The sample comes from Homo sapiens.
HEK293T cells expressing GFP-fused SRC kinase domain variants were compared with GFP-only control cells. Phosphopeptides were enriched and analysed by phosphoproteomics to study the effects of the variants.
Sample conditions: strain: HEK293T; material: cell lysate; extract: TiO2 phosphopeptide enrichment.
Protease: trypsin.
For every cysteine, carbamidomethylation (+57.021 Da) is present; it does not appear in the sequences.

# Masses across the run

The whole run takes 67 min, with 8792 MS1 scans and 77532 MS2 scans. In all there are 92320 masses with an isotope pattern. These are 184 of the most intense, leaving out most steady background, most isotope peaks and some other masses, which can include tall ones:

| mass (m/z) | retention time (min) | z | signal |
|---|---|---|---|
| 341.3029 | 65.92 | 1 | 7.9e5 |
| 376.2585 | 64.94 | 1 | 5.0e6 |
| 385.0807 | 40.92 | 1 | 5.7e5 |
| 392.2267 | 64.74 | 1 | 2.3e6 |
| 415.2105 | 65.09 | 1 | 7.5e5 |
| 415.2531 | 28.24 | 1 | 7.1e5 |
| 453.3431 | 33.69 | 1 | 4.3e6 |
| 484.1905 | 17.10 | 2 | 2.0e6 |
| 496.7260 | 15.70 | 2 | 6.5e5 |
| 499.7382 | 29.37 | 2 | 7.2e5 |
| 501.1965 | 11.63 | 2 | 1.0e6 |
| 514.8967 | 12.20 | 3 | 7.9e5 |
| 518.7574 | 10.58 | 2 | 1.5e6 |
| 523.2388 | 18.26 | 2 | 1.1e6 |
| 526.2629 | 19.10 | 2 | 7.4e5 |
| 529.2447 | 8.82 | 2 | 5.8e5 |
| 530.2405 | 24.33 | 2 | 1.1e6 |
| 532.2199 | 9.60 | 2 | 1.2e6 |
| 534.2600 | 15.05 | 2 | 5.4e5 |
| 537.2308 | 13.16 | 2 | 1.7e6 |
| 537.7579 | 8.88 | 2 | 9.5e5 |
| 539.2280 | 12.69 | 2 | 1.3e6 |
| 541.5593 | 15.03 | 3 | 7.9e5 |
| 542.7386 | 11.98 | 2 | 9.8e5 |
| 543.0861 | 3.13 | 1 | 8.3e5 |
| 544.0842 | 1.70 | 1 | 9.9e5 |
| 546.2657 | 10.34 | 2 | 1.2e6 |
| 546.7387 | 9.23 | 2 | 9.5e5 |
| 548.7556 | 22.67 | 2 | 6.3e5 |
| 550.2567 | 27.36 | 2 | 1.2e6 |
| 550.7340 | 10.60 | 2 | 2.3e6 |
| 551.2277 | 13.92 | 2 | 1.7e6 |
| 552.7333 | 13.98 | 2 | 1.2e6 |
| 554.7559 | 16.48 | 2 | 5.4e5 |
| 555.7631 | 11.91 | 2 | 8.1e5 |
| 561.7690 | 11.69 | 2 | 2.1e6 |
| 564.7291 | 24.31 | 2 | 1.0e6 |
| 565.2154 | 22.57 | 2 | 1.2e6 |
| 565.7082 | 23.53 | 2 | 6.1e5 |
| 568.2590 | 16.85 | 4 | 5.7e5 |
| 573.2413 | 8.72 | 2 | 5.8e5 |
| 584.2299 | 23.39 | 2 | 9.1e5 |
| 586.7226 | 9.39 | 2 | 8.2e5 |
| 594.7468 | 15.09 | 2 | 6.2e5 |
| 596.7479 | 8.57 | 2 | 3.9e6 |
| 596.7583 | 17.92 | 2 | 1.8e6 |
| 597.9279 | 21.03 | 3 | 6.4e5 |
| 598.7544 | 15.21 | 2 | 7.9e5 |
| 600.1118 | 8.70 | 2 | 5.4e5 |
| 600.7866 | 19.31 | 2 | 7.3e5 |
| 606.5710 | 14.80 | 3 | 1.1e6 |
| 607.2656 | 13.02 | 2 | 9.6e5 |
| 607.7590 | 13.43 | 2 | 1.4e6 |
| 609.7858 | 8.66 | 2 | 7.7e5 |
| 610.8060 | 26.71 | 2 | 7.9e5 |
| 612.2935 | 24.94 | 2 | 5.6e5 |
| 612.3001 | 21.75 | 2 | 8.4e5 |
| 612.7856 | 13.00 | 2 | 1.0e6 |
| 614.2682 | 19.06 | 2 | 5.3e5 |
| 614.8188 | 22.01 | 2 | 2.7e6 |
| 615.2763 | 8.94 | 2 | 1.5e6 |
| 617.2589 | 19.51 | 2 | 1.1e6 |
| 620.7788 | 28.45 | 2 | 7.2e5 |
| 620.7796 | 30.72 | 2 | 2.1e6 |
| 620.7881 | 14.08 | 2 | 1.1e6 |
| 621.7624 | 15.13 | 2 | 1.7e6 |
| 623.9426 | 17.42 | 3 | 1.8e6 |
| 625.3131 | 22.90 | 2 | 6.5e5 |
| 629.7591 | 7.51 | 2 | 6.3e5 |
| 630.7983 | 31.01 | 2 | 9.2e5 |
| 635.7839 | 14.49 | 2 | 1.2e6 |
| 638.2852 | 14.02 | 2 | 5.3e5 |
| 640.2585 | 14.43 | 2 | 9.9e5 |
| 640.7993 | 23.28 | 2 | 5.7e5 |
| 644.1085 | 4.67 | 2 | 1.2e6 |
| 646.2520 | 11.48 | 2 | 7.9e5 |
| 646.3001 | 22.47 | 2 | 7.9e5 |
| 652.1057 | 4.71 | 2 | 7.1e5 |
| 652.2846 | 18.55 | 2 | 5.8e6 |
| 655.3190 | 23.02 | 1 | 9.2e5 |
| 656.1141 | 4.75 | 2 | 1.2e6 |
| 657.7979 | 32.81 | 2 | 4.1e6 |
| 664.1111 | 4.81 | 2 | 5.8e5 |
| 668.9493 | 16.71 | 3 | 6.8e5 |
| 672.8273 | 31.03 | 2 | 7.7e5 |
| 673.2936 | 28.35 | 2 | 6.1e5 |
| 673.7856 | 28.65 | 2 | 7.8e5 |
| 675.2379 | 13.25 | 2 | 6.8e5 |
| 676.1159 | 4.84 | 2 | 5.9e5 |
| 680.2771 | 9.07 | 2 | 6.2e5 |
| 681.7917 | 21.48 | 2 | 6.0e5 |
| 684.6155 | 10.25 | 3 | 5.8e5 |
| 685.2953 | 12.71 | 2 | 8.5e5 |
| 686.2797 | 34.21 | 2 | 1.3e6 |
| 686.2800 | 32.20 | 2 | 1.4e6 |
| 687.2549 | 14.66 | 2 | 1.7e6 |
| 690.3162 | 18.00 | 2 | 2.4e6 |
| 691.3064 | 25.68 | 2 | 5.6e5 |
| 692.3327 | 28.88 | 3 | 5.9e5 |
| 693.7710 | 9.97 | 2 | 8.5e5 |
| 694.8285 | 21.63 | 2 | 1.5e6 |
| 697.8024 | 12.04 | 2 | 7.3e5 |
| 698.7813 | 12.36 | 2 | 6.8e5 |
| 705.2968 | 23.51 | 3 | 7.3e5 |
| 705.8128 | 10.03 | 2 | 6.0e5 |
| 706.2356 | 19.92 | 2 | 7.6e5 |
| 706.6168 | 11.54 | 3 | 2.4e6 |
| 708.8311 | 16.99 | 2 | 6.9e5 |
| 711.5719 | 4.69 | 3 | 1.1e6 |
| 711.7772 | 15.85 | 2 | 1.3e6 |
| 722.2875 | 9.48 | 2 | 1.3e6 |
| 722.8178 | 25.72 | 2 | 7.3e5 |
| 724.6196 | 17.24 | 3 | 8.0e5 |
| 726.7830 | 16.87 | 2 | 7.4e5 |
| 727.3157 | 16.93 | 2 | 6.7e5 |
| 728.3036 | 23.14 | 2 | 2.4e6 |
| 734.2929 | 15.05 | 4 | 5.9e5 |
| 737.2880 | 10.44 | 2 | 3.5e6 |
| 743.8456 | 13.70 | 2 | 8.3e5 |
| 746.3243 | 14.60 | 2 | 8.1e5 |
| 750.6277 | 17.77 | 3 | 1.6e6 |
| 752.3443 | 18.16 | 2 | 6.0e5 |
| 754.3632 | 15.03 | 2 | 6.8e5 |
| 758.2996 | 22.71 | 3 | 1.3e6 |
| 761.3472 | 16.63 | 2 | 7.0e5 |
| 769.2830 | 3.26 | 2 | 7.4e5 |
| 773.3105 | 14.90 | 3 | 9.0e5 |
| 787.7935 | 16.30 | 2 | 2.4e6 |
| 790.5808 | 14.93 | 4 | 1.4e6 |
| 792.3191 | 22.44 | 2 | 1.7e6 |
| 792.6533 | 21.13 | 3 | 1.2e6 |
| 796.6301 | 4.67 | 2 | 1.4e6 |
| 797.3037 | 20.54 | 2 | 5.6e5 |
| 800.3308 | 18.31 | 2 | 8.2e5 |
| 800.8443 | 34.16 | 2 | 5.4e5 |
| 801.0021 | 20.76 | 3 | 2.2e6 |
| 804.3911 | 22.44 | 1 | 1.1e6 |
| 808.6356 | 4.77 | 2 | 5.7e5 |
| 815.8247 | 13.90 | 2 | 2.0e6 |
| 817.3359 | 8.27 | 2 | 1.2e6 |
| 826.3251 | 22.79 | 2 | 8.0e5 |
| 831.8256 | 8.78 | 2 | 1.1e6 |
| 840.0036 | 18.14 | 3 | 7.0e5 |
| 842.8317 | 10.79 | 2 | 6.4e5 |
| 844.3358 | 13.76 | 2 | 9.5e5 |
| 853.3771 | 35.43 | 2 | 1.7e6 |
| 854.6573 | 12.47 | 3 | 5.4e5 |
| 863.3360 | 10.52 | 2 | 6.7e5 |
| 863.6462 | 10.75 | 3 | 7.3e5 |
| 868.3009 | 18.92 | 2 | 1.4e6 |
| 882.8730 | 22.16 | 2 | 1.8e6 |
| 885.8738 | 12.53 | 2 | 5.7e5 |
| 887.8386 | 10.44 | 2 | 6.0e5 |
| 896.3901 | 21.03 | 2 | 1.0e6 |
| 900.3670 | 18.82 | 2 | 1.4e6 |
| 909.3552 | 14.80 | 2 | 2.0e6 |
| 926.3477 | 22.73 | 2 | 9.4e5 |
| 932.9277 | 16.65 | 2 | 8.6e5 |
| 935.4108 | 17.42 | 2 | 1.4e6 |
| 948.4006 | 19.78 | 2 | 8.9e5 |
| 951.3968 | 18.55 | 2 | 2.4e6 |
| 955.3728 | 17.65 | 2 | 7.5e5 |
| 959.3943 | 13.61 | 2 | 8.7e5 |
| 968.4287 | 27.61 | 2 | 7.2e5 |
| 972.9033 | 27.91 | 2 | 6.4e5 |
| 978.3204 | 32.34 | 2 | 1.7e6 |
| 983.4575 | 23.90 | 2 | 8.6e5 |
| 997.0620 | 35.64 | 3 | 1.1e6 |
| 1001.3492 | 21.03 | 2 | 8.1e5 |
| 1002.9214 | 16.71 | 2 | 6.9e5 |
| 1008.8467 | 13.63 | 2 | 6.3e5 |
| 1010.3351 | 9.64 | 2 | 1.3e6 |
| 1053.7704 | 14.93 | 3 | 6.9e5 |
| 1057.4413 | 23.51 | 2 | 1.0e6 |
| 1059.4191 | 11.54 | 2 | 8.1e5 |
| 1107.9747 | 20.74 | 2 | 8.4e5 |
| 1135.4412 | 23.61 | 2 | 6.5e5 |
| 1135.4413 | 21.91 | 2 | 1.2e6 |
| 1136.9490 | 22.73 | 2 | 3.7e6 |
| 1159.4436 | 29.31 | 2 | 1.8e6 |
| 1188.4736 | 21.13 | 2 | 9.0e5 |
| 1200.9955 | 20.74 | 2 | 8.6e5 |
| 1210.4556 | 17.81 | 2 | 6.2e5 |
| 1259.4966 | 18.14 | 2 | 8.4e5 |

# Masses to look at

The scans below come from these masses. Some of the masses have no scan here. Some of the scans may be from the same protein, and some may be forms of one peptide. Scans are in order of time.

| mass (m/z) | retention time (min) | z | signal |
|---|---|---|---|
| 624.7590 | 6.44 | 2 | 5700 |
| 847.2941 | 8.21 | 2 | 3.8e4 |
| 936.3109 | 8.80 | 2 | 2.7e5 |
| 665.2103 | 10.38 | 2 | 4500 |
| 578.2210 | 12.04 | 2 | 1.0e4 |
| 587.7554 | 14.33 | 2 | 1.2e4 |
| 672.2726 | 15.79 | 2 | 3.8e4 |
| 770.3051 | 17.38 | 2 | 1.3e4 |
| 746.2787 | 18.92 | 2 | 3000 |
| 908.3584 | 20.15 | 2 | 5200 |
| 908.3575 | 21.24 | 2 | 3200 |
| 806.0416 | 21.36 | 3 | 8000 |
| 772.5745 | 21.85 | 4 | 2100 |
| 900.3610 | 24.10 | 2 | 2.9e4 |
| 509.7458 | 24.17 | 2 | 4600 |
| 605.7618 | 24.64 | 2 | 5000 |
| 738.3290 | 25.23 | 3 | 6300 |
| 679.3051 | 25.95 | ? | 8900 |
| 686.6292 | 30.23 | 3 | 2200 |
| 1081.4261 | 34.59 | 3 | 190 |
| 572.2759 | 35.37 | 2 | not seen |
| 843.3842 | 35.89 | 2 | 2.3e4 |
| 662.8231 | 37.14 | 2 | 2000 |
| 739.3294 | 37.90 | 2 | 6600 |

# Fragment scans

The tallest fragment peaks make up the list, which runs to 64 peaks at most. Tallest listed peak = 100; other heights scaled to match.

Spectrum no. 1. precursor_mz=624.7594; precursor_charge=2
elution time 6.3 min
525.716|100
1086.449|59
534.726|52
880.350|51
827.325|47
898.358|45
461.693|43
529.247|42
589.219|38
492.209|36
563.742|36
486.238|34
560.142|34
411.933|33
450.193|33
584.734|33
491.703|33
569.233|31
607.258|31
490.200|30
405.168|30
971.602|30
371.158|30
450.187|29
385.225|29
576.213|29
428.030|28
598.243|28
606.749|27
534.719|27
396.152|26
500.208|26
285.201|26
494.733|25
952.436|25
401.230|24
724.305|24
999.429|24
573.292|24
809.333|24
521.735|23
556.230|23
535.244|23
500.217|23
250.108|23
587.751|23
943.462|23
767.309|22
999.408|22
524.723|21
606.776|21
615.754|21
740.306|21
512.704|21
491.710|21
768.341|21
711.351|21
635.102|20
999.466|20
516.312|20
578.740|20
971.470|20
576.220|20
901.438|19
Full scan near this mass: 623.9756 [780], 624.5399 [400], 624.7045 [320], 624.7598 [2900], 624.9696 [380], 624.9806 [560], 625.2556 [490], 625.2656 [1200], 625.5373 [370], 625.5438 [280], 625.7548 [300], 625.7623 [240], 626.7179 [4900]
Match: KS(+79.97)SVNGSSATSSG (unlikely, 35%) or KSS(+79.97)VNGSSATSSG (unlikely, 35%) or KSSVNGS(+79.97)SATSSG (unlikely, 25%)
Source protein: Polycomb complex protein BMI-1 (BMI1, P35226)
Matched peaks under the best match: b8-H2O^2 405.168; b10-NH3^2 491.703; b10-NH3^2 isotope 492.209; b11-H3PO4^2 494.733; b10^2 500.208; b11-H2O^2 534.719; b12-NH3^2 578.740; precursor-H2O^2 615.754; b7 740.306; y9 767.309; b8-H2O 809.333; b8 827.325; b9-H2O 880.350; b9 898.358; b10-H3PO4 901.438; b10 999.408; b11 1086.449

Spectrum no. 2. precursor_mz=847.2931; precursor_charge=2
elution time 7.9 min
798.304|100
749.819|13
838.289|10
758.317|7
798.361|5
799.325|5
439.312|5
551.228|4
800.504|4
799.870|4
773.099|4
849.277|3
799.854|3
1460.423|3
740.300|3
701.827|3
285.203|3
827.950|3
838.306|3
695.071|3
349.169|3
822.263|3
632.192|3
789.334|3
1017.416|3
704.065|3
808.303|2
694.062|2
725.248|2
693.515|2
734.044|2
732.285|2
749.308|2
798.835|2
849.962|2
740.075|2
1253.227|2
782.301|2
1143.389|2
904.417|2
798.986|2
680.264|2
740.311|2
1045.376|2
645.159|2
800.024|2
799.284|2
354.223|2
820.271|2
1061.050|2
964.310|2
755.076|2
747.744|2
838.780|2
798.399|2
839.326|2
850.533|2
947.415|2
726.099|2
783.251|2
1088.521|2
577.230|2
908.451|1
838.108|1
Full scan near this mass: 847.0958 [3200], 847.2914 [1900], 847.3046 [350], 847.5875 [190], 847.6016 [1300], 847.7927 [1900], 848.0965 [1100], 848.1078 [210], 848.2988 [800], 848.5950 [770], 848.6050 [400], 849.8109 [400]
Match: RKS(+79.97)LS(+79.97)DS(+79.97)ESDDSK (likely, 80%)
Source protein: Chromobox protein homolog 3 (CBX3, Q13185), if the peptide is right
Matched peaks: b2 285.203; y3 349.169; b3-H3PO4 354.223; y5 551.228; y6 680.264; b12-H3PO4^2 725.248; b5 732.285; y7-H3PO4 749.308; precursor-H3PO4^2 798.304; precursor-H2O^2 838.289; precursor-NH3^2 838.780; b8-H3PO4 1045.376; b11 1460.423

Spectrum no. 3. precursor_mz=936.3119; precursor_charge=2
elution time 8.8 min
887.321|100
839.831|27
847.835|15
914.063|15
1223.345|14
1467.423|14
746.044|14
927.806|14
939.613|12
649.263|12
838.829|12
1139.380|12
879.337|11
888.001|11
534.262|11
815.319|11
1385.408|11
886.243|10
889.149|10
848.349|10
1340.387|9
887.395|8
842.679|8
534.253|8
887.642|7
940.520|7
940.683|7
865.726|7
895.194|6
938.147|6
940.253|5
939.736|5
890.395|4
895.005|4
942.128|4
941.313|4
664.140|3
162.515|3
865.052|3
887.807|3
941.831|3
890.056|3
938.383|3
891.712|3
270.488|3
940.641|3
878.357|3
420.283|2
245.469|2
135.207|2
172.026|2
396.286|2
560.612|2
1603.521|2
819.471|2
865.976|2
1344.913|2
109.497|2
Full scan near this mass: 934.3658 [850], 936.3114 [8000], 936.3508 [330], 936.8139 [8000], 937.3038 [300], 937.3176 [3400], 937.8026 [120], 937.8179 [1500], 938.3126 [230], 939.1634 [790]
Match: RSEDES(+79.97)ET(+79.97)EDEEEK (unlikely, 30%) or RS(+79.97)EDESET(+79.97)EDEEEK (unlikely, 25%)
Source protein: DNA replication licensing factor MCM3 (MCM3, P25205), if the peptide is right
Matched peaks under the best match: y5 649.263; b7-H3PO4 815.319; precursor-H3PO4^2 887.321; precursor-NH3^2 927.806; y7-H2O 941.313; b9 1223.345; b11 1467.423

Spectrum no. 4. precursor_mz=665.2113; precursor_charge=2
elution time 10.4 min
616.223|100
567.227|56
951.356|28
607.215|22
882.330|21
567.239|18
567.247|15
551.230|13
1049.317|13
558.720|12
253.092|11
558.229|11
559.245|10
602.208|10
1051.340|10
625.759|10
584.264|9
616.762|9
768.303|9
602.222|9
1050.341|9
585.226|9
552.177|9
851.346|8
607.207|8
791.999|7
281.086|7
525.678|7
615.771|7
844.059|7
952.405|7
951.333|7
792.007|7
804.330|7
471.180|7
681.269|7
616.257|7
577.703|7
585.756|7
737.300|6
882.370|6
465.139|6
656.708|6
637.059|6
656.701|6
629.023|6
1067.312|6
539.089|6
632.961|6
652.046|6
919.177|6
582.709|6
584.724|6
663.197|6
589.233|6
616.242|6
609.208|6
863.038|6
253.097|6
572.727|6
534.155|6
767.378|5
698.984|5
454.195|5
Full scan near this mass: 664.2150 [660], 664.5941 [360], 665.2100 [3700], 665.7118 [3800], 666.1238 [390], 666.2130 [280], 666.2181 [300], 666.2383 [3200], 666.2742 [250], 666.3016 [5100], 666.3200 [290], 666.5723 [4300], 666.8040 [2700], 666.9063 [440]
Match: S(+79.97)LS(+79.97)DSESDDSK (probable, 95%)
Source protein: Chromobox protein homolog 3 (CBX3, Q13185)
Matched peaks: a2 253.097; b2 281.086; b4-H3PO4 465.139; y5 551.230; b5-H3PO4 552.177; precursor-H3PO4^2 616.223; precursor-NH3^2 656.701; y8 882.330; y9-H3PO4 951.356; y9 1049.317

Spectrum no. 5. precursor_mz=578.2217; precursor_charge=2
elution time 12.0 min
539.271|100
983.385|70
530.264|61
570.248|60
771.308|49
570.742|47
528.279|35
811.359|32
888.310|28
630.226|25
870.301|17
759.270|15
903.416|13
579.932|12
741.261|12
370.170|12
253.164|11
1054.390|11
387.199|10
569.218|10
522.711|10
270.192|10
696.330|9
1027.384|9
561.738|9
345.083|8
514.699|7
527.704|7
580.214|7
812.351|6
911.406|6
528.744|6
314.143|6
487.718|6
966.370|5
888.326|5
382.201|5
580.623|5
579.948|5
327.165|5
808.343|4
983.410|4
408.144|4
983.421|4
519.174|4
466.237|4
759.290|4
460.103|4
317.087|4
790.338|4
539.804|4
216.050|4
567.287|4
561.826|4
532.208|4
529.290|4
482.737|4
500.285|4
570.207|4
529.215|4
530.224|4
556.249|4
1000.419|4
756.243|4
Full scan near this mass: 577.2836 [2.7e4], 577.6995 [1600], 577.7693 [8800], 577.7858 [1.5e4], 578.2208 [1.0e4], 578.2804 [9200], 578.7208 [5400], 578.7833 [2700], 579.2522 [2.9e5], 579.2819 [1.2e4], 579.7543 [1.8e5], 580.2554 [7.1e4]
Match: TY(+79.97)DETYQR (probable, 85%) or T(+79.97)YDETYQR (unlikely, 5%)
Source protein: Protein phosphatase 1 regulatory subunit 12A (PPP1R12A, O14974)
Matched peaks under the best match: a2 317.087; b2 345.083; b3 460.103; y3 466.237; y7-NH3^2 519.174; y7^2 527.704; y4 567.287; precursor-H2O^2 569.218; y5 696.330; y6 811.359; y7 1054.390

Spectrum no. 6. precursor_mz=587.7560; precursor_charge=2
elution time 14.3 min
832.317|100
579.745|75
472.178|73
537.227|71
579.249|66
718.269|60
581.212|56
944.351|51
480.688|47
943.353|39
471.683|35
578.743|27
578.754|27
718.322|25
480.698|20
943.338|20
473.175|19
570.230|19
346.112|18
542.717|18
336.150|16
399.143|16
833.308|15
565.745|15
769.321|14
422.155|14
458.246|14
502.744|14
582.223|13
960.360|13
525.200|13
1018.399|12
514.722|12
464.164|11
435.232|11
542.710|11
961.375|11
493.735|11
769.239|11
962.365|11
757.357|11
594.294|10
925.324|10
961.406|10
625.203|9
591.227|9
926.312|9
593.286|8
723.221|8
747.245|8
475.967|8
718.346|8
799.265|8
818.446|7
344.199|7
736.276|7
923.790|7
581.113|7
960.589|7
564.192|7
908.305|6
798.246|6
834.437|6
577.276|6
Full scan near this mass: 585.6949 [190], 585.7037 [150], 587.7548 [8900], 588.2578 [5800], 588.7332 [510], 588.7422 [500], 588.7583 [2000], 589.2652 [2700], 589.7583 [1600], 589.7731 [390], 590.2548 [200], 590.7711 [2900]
Match: TLQNHYY(+79.97)R (probable, 90%) or TLQNHY(+79.97)YR (unlikely, 10%)
Source protein: Poly(A)-specific ribonuclease PARN (PARN, O95453)
Matched peaks under the best match: y6-NH3^2 472.178; y6^2 480.688; y7^2 537.227; y3-NH3 564.192; b5-NH3 577.276; precursor-H2O^2 578.754; precursor-NH3^2 579.249; y3 581.212; b5 594.294; y4 718.269; b6 757.357; y5 832.317; y6-NH3 943.353; y6 960.360

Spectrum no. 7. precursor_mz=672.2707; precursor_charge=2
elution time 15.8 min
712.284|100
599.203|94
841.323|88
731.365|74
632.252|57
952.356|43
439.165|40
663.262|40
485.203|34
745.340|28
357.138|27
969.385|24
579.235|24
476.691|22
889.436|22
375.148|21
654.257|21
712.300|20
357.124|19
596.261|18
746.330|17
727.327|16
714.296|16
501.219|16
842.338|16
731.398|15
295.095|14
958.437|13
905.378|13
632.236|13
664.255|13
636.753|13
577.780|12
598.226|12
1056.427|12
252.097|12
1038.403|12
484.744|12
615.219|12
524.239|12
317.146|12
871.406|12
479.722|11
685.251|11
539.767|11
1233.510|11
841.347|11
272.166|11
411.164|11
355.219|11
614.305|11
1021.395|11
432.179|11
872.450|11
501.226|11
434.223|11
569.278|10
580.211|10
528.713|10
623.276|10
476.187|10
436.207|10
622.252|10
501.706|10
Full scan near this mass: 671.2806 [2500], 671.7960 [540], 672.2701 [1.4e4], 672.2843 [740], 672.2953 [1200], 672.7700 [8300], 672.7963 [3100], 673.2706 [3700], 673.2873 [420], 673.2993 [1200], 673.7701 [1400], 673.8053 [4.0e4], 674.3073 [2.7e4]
Match: ADTSQEICS(+79.97)PR (confident, 99%)
Source protein: Nuclear pore complex protein Nup98-Nup96 (NUP98, P52948)
Matched peaks: internal TSQ 317.146; b4-H2O 357.138; b4 375.148; y7-H3PO4^2 436.207; y3 439.165; y7-H2O^2 476.187; y7-NH3^2 476.691; y8-H3PO4^2 479.722; y7^2 485.203; y4-H3PO4 501.226; y8^2 528.713; y9^2 579.235; y4 599.203; y5-H3PO4 614.305; b6-NH3 615.219; precursor-H3PO4^2 623.276; b6 632.252; y10^2 636.753; precursor-H2O^2 663.262; y5 712.284; b7-H2O 727.327; b7 745.340; y6 841.323; y7-H3PO4 871.406; b8 905.378; y7-NH3 952.356; y8-H3PO4 958.437; y7 969.385; y8-H2O 1038.403; y8 1056.427

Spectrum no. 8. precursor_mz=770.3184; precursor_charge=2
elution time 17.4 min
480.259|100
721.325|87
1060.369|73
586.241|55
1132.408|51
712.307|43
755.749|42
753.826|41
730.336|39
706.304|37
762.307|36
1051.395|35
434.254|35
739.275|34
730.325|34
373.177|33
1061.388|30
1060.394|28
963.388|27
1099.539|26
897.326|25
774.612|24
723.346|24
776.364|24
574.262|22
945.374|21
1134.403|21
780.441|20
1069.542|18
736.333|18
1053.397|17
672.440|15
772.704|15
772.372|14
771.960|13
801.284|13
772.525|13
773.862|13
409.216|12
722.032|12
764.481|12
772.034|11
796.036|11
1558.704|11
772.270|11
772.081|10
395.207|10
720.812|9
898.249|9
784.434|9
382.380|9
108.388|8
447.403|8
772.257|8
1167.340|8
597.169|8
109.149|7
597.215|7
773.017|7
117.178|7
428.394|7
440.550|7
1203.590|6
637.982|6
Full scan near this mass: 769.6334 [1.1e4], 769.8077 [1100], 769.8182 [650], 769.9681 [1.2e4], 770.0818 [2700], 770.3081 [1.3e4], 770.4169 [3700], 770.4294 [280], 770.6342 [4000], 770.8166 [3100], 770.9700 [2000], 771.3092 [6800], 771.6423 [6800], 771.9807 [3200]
Match: RSENSY(+79.97)QDAFSR (probable, 95%)
Source protein: Histone-lysine N-methyltransferase SETD1A (SETD1A, O15047)
Matched peaks: b3 373.177; y3 409.216; y4 480.259; b5 574.262; y6-NH3 706.304; precursor-H3PO4^2 721.325; y6 723.346; y8 1053.397; b8 1060.369

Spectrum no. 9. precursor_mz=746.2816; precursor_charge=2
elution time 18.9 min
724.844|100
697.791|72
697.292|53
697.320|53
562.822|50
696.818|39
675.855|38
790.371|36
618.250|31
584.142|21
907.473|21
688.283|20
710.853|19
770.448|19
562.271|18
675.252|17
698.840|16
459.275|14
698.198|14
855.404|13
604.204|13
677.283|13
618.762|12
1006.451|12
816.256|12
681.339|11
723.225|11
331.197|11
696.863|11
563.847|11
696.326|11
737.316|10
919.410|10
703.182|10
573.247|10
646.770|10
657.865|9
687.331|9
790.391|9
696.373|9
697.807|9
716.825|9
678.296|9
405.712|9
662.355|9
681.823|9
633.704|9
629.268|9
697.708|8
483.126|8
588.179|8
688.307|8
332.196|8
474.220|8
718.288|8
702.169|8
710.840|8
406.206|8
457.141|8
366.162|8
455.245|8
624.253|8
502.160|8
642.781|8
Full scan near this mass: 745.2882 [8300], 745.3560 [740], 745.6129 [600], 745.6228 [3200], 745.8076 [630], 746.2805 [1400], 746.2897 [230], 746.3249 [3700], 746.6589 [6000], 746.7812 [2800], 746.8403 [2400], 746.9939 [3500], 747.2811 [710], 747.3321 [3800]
Match: TGS(+79.97)CSELDACPSK (probable, 85%) or TGSCS(+79.97)ELDACPSK (unlikely, 10%)
Source protein: Kinesin-like protein KIF13A (KIF13A, Q9H1H9)
Matched peaks under the best match: y3 331.197; y5 562.271; b6-H3PO4 604.204; y11-H3PO4^2 618.250; y12-H3PO4^2 646.770; y6 677.283; precursor-H3PO4^2 697.292; precursor-H3PO4^2 isotope 697.791; b6 702.169; y7 790.371; y8 919.410; y9 1006.451

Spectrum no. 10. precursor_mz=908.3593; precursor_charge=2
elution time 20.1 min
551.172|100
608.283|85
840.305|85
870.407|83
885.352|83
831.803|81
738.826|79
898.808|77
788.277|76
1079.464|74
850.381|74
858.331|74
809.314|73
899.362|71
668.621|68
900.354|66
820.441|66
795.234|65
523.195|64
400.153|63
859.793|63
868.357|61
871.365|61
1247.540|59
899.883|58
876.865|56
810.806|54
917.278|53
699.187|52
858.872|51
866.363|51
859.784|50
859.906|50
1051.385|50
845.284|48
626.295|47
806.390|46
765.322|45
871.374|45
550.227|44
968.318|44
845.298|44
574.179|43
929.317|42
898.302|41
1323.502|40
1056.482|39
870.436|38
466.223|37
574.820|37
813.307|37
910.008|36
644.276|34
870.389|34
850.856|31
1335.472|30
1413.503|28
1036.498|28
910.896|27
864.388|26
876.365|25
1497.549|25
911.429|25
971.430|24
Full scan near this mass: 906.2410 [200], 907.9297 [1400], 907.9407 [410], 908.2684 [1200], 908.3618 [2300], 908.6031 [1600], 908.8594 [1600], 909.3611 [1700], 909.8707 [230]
Match: TPMYGSQT(+79.97)PM(+15.99)YGSGSR (unlikely, 35%) or TPMYGS(+79.97)QTPM(+15.99)YGSGSR (unlikely, 35%) or TPMYGSQTPM(+15.99)Y(+79.97)GSGSR (unlikely, 10%) or TPMY(+79.97)GSQTPM(+15.99)YGSGSR (unlikely, 5%)
Source protein: Transcription elongation factor SPT5 (SUPT5H, O00267)
Matched peaks under the best match: b5 550.227; y6-H2O 608.283; y6 626.295; b7 765.322; y14^2 809.314; y8 870.389; precursor-CH4SO^2 876.365; precursor-H2O^2 899.362; b8-NH3 929.317; y9 1051.385; y12 1323.502; b11-H2O 1335.472; b13 1497.549

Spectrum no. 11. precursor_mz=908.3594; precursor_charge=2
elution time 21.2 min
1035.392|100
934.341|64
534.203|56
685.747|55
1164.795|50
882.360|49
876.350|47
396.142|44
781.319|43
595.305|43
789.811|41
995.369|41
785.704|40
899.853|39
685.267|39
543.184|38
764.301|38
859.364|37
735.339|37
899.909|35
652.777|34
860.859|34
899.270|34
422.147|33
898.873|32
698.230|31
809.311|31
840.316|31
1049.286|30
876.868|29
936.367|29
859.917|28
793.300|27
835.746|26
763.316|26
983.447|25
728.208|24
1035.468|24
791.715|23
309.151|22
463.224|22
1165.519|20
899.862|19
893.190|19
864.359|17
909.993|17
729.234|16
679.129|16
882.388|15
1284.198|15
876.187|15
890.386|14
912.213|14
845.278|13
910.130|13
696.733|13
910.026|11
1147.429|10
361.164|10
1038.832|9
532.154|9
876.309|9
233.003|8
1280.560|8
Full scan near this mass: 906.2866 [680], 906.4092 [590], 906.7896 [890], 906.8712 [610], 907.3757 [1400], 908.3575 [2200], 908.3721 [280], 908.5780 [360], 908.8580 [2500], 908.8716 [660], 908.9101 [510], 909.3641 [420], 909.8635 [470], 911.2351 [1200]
Match: TPM(+15.99)YGSQTPMY(+79.97)GSGSR (probable, 90%)
Source protein: Transcription elongation factor SPT5 (SUPT5H, O00267)
Matched peaks: y5 463.224; b7-H2O 763.316; b7-NH3 764.301; b7 781.319; y14^2 809.311; precursor-H3PO4^2 859.364; b8-H2O 864.359; precursor-CH4SO^2 876.350; b8 882.360; precursor-NH3^2 899.853; y8 934.341; y9 1035.392

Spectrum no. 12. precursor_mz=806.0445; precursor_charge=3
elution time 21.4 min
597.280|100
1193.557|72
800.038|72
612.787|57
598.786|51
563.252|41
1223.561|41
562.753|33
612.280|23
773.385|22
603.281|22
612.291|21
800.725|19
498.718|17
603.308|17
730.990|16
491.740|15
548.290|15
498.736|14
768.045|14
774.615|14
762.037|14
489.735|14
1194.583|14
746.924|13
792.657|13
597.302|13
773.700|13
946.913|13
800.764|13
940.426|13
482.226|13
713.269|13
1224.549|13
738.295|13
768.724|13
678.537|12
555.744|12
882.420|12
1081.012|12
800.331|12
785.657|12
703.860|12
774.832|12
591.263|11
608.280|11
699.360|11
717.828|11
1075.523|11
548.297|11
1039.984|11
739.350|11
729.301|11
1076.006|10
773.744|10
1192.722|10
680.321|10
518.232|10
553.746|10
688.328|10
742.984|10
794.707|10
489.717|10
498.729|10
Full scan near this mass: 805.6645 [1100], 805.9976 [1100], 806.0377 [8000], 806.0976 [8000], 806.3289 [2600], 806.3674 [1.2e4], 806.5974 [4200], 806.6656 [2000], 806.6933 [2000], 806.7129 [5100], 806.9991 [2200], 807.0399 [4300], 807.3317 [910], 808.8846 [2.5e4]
Match: EHASIDAQSGAGVPNPSTSAS(+79.97)PKK (possible, 50%) or EHASIDAQSGAGVPNPSTS(+79.97)ASPKK (unlikely, 15%) or EHASIDAQSGAGVPNPS(+79.97)TSASPKK (unlikely, 15%) or EHASIDAQSGAGVPNPST(+79.97)SASPKK (unlikely, 5%)
Source protein: NAD-dependent protein deacetylase sirtuin-2 (SIRT2, Q8IXJ6)
Matched peaks under the best match: b10-H2O^2 489.717; y9^2 491.740; b10^2 498.718; y11-H3PO4^2 548.290; b12-H2O^2 553.746; b12^2 562.753; b12^2 isotope 563.252; y11^2 597.280; b13-H2O^2 603.281; b13^2 612.291; b15^2 717.828; y15^2 739.350; precursor-H3PO4^3 773.385; precursor-H2O^3 800.038; y18^2 882.420; y21^2 1039.984; y22^2 1075.523; y11 1193.557; b13 1223.561

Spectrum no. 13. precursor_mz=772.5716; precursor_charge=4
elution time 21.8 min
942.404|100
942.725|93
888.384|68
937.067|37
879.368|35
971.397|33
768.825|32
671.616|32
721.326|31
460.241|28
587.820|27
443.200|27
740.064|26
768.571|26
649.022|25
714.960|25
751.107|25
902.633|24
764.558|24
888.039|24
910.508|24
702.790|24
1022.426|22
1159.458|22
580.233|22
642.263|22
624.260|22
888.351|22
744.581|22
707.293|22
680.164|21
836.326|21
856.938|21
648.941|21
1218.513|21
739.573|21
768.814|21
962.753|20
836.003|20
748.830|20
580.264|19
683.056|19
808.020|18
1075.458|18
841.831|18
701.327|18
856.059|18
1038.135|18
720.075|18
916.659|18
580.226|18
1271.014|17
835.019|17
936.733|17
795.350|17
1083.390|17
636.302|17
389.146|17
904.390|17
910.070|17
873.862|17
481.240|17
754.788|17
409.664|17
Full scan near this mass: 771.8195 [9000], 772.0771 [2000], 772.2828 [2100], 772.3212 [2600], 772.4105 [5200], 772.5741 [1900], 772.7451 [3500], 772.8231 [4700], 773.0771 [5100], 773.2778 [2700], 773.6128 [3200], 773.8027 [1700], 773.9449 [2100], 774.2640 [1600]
Match: DFY(+79.97)AAHPSADAANGSNEDRGEVADEDKR (possible, 45%) or DFYAAHPSADAANGS(+79.97)NEDRGEVADEDKR (unlikely, 10%)
Source protein: Polycomb complex protein BMI-1 (BMI1, P35226), if the peptide is right
Matched peaks under the best match: y8^2 481.240; y11-H2O^2 636.302; y12-NH3^2 701.327; y26^3 942.404; b24^2 1271.014

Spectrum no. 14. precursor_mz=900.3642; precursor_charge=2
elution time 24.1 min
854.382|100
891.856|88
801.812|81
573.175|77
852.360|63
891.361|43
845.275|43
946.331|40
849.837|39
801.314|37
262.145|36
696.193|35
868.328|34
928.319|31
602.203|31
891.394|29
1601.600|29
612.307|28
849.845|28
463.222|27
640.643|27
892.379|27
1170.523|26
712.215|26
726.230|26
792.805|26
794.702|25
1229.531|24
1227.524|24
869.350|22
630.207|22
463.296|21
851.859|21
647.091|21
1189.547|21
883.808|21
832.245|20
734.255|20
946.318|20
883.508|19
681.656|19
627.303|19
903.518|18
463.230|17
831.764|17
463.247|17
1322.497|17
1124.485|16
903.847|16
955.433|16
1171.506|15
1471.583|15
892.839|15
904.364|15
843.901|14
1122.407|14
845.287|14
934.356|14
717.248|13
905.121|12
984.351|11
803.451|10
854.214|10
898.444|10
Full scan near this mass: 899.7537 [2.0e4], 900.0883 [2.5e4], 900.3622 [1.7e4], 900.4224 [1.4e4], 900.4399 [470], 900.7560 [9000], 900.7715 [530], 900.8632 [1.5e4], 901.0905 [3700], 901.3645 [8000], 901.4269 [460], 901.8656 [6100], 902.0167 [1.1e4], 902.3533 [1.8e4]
Match: TPMY(+79.97)GSQTPMYGSGSR (probable, 90%)
Source protein: Transcription elongation factor SPT5 (SUPT5H, O00267)
Matched peaks: y5 463.222; b4 573.175; a5 602.203; b5 630.207; y14-NH3^2 792.805; y14^2 801.314; b7 845.287; y15^2 849.837; y8 854.382; precursor-H2O^2 891.361; precursor-NH3^2 891.856; b8-H2O 928.319; b8 946.331; y9 955.433; y11 1170.523; y12 1227.524; y14 1601.600

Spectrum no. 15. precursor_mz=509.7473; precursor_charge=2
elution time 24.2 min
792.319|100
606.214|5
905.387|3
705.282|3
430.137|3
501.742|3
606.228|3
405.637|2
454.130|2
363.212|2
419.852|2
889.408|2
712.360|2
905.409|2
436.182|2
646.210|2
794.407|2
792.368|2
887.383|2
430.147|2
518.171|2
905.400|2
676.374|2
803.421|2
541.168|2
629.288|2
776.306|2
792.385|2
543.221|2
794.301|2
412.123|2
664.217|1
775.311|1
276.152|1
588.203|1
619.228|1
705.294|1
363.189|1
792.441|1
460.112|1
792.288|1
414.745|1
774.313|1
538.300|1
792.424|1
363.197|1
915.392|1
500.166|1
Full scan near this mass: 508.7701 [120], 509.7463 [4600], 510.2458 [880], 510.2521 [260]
Match: LISVY(+79.97)SEK (confident, 99%)
Source protein: Large ribosomal subunit protein uL4 (RPL4, P36578)
Matched peaks: y2 276.152; y3 363.189; internal SVY(+79.97)-H2O 412.123; internal SVY(+79.97) 430.137; internal Y(+79.97)SE 460.112; internal ISVY(+79.97) 543.221; y4-H2O 588.203; y4 606.214; y5 705.282; y6-H2O 774.313; y6 792.319; y7-H2O 887.383; y7 905.400

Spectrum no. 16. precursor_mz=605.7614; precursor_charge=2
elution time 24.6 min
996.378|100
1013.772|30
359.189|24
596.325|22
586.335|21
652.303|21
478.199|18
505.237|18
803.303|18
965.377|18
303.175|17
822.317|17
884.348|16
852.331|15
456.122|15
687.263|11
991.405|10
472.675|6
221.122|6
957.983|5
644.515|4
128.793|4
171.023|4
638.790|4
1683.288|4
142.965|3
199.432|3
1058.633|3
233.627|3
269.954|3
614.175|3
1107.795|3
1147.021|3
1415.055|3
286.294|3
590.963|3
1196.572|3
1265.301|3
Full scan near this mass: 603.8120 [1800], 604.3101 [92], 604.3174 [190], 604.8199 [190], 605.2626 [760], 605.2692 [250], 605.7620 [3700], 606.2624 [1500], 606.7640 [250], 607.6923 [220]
Match: TITY(+79.97)FDSQR (probable, 90%) or TIT(+79.97)YFDSQR (unlikely, 10%)
Source protein: Sentrin-specific protease 3 (SENP3, Q9H4L4)
Matched peaks under the best match: y2 303.175; y4 505.237; y5 652.303; b6-H2O 803.303; y7 996.378

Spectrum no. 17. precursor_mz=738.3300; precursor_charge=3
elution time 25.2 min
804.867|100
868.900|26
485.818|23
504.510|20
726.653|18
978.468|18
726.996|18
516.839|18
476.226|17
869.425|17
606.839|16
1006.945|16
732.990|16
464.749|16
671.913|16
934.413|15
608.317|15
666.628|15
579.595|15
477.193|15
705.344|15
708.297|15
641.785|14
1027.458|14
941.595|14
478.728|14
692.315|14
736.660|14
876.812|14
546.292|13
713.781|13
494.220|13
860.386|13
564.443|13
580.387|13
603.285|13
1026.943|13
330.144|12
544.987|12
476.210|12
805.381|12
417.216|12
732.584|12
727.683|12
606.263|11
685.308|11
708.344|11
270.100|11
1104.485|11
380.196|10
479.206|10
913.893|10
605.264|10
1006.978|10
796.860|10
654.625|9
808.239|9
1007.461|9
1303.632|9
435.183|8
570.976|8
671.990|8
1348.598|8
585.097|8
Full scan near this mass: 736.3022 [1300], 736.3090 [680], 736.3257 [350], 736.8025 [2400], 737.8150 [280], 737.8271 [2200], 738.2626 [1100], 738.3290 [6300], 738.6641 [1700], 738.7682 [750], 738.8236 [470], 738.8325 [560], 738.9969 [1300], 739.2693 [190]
Match: EAFEQPQTSSTPPRDLDS(+79.97)K (likely, 80%) or EAFEQPQTSST(+79.97)PPRDLDSK (unlikely, 5%)
Source protein: Dual specificity mitogen-activated protein kinase kinase 6 (MAP2K6, P52564)
Matched peaks under the best match: b3-H2O 330.144; b4 477.193; b5 605.264; y11^2 641.785; y12^2 692.315; y14^2 804.867; y15-NH3^2 860.386; y15^2 868.900; y17^2 1006.945; y8 1007.461

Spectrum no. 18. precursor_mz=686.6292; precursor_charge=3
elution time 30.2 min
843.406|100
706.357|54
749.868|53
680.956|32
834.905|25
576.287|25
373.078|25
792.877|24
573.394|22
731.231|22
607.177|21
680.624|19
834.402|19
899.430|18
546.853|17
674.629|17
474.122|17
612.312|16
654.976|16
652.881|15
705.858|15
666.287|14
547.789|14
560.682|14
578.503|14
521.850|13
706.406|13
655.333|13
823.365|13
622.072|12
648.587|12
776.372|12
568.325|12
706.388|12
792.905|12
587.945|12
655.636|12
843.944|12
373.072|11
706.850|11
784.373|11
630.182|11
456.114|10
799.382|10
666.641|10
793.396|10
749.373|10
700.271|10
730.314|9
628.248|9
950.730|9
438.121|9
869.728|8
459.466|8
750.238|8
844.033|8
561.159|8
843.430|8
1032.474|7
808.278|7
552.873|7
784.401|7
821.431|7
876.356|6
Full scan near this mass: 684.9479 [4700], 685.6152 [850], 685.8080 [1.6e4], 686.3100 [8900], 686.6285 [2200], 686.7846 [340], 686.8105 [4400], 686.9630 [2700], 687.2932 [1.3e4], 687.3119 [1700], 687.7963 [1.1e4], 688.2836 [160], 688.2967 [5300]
Match: Y(+79.97)ETSSTSAGDRYDSLLGR (probable, 90%)
Source protein: Protein phosphatase 1 regulatory subunit 12A (PPP1R12A, O14974)
Matched peaks: b2 373.078; b3-H2O 456.114; b3 474.122; y9^2 547.789; b4 561.159; y10^2 576.287; b5-H2O 630.182; y12^2 655.333; precursor-H2O^3 680.624; precursor-NH3^3 680.956; y13^2 705.858; b6-H2O 731.231; y14^2 749.373; y15-NH3^2 784.373; y15^2 792.877; y16-H2O^2 834.402; y16-NH3^2 834.905; y16^2 843.406; y17-NH3^2 899.430

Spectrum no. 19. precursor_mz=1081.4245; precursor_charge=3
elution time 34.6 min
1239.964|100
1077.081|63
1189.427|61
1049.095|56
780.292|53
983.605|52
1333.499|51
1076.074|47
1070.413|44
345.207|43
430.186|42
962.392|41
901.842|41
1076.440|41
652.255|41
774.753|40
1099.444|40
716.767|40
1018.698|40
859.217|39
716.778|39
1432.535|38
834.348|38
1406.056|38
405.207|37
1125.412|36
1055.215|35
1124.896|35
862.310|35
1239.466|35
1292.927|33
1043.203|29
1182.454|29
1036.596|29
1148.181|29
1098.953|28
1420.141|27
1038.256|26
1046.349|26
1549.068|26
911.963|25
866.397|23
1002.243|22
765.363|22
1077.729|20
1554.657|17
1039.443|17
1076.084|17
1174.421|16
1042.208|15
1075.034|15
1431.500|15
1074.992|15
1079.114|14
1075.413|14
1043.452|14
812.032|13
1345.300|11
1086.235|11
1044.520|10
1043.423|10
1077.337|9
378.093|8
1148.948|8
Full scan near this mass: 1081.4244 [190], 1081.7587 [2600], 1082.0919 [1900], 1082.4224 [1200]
Match: STGVSFWTQDSDENEQEQQS(+79.97)DTEEGSNK (possible, 50%) or STGVSFWTQDSDENEQEQQSDT(+79.97)EEGSNK (possible, 40%)
Source protein: Protein phosphatase 1 regulatory subunit 12A (PPP1R12A, O14974)
Matched peaks under the best match: y4 405.207; b7 765.363; y13^2 780.292; b8 866.397; y15^2 901.842; y9 1046.349; precursor-H2O^3 1075.413; y10-H3PO4 1076.440; y19^2 1124.896; y10 1174.421; y21^2 1239.466; y21^2 isotope 1239.964; y23^2 1406.056; y12 1431.500; b14 1554.657

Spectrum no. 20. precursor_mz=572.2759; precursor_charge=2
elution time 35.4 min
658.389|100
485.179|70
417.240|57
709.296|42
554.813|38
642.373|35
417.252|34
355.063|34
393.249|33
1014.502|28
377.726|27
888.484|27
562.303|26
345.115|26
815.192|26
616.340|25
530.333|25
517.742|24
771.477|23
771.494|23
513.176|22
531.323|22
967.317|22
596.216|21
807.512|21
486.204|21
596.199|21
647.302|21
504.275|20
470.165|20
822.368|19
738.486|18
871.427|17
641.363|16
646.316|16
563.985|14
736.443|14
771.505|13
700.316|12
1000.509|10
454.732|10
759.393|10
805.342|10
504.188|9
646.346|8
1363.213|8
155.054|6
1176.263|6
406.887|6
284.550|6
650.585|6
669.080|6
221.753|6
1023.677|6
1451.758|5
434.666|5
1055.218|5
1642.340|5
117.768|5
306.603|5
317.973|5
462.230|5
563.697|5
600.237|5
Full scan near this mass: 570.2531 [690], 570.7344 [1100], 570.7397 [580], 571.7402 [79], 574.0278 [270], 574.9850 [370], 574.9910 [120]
Match: EY(+79.97)IQILER (confident, 99%)
Source protein: Nuclear pore complex protein Nup98-Nup96 (NUP98, P52948)
Matched peaks: b2-H2O 355.063; y6-NH3^2 377.726; y3 417.240; internal Y(+79.97)IQ 485.179; y4 530.333; b4-H2O 596.216; y5-NH3 641.363; y5 658.389; b5-H2O 709.296; y6 771.477; b6-H2O 822.368; y7 1014.502

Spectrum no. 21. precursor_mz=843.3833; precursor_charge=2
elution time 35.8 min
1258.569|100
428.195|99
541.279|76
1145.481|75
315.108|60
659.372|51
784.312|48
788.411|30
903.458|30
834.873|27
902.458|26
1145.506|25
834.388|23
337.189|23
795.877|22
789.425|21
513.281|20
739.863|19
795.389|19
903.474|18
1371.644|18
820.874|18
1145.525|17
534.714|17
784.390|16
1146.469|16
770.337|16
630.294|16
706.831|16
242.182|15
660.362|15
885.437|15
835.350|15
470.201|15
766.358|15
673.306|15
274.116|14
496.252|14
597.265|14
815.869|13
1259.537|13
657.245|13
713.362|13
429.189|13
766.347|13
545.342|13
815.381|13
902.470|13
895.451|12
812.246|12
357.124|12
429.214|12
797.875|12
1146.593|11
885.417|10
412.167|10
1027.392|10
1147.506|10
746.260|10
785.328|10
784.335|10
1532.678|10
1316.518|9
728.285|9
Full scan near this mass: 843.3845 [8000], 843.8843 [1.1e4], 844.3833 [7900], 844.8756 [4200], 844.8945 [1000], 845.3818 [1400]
Match: GPCIIY(+79.97)NEDNGIIK (confident, 99%)
Source protein: Large ribosomal subunit protein uL4 (RPL4, P36578)
Matched peaks: b3 315.108; b4 428.195; internal IIY(+79.97) 470.201; a5 513.281; b5 541.279; y6 659.372; y12^2 766.347; b6 784.312; y7 788.411; precursor-H2O^2 834.388; precursor-NH3^2 834.873; y8-NH3 885.437; y8 902.458; y8 isotope 903.458; b8 1027.392; y9 1145.481; y10 1258.569; y11 1371.644

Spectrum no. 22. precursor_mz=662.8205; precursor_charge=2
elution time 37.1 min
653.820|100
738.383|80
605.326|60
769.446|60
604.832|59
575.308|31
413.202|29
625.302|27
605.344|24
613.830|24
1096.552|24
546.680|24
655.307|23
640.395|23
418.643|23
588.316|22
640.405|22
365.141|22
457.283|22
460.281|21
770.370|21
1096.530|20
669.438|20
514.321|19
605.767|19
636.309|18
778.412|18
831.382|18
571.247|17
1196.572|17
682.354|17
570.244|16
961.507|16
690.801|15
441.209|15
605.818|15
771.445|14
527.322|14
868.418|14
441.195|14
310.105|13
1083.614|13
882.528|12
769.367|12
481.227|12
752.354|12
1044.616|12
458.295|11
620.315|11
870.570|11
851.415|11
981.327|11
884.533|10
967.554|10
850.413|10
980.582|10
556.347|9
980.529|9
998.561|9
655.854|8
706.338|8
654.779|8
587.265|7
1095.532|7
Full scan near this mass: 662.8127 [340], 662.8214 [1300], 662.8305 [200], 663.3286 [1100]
Match: QTDLELS(+79.97)PLTK (confident, 98%)
Source protein: Spindle and kinetochore-associated protein 2 (SKA2, Q8WVK7)
Matched peaks: b4-NH3 441.195; y4 458.295; y5-H3PO4 527.322; b5-NH3 570.244; b5 587.265; precursor-H3PO4^2 613.830; y5 625.302; y6-H3PO4 640.405; precursor-H2O^2 653.820; y6 738.383; b7-H3PO4 769.367; y7-H3PO4 769.446; y7-NH3 850.413; y8-H3PO4 882.528; y9 1095.532; y10 1196.572

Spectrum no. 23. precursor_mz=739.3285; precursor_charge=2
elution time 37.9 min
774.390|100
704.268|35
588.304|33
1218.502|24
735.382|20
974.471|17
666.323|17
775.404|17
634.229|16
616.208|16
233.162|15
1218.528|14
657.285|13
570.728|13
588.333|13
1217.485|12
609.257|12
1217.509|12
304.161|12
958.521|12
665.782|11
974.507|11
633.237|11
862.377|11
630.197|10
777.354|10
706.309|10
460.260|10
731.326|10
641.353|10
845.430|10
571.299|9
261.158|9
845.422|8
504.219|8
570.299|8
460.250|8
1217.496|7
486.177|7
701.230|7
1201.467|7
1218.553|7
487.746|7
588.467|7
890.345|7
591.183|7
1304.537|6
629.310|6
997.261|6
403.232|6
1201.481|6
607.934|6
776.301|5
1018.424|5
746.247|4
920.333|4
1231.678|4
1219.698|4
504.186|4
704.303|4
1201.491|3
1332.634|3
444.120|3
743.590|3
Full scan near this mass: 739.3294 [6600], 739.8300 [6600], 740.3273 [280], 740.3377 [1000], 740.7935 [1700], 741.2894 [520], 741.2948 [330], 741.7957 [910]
Match: FIY(+79.97)EAWQGVER (confident, 99%)
Source protein: Mapk-regulated corepressor-interacting protein 1 (MCRIP1, C9JLW8)
Matched peaks: a2 233.162; b2 261.158; y2 304.161; y3 403.232; internal Y(+79.97)EA 444.120; y4 460.250; b3-H2O 486.177; y8^2 487.746; b3 504.186; y5-H2O 570.299; y5 588.304; y9^2 609.257; internal Y(+79.97)EAW 630.197; b4 633.237; y10-NH3^2 657.285; y10^2 665.782; b5 704.268; y6 774.390; y7 845.430; b6 890.345; y8 974.471; b7 1018.424; y9 1217.496

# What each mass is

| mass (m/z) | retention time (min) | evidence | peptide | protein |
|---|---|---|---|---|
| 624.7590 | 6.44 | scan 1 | KS(+79.97)SVNGSSATSSG (site uncertain) | BMI1 |
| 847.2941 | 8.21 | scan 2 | RKS(+79.97)LS(+79.97)DS(+79.97)ESDDSK (uncertain) | CBX3, if the peptide is right |
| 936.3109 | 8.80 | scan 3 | RSEDES(+79.97)ET(+79.97)EDEEEK (only a guess) | MCM3, if the peptide is right |
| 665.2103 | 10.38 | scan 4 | S(+79.97)LS(+79.97)DSESDDSK | CBX3 |
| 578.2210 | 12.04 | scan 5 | TY(+79.97)DETYQR (site uncertain) | PPP1R12A |
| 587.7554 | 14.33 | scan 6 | TLQNHYY(+79.97)R (site uncertain) | PARN |
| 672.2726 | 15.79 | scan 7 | ADTSQEICS(+79.97)PR | NUP98 |
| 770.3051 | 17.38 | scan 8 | RSENSY(+79.97)QDAFSR | SETD1A |
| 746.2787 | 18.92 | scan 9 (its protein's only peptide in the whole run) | TGS(+79.97)CSELDACPSK (site uncertain) | KIF13A (rests on one peptide) |
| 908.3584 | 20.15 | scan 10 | TPMYGSQT(+79.97)PM(+15.99)YGSGSR (site uncertain) | SUPT5H |
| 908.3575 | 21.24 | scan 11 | TPM(+15.99)YGSQTPMY(+79.97)GSGSR | SUPT5H |
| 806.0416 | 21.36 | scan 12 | EHASIDAQSGAGVPNPSTSAS(+79.97)PKK (site uncertain) | SIRT2 |
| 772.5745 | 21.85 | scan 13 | DFY(+79.97)AAHPSADAANGSNEDRGEVADEDKR (only a guess) | BMI1, if the peptide is right |
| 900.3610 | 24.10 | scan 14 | TPMY(+79.97)GSQTPMYGSGSR | SUPT5H |
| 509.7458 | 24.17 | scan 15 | LISVY(+79.97)SEK | RPL4 |
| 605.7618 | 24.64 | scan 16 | TITY(+79.97)FDSQR (site uncertain) | SENP3 |
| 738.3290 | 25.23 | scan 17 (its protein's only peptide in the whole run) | EAFEQPQTSSTPPRDLDS(+79.97)K (site uncertain) | MAP2K6 (rests on one peptide) |
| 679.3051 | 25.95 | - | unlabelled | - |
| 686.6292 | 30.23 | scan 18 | Y(+79.97)ETSSTSAGDRYDSLLGR | PPP1R12A |
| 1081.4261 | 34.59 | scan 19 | STGVSFWTQDSDENEQEQQS(+79.97)DTEEGSNK (site uncertain) | PPP1R12A |
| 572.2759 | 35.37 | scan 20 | EY(+79.97)IQILER | NUP98 |
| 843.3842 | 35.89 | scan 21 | GPCIIY(+79.97)NEDNGIIK | RPL4 |
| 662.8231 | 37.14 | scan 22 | QTDLELS(+79.97)PLTK | SKA2 |
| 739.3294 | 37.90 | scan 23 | FIY(+79.97)EAWQGVER | MCRIP1 |

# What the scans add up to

- Scans 5, 18 and 19: 3 peptides of Protein phosphatase 1 regulatory subunit 12A (PPP1R12A, O14974). These scans cover residues 761-768, 852-879 and 890-907 of its 1030 residues.
- Scans 7 and 20: 2 peptides of Nuclear pore complex protein Nup98-Nup96 (NUP98, P52948). These scans cover residues 1020-1030 and 1295-1302 of its 1817 residues.
- Scans 15 and 21: 2 peptides of Large ribosomal subunit protein uL4 (RPL4, P36578). These scans cover residues 7-14 and 206-219 of its 427 residues.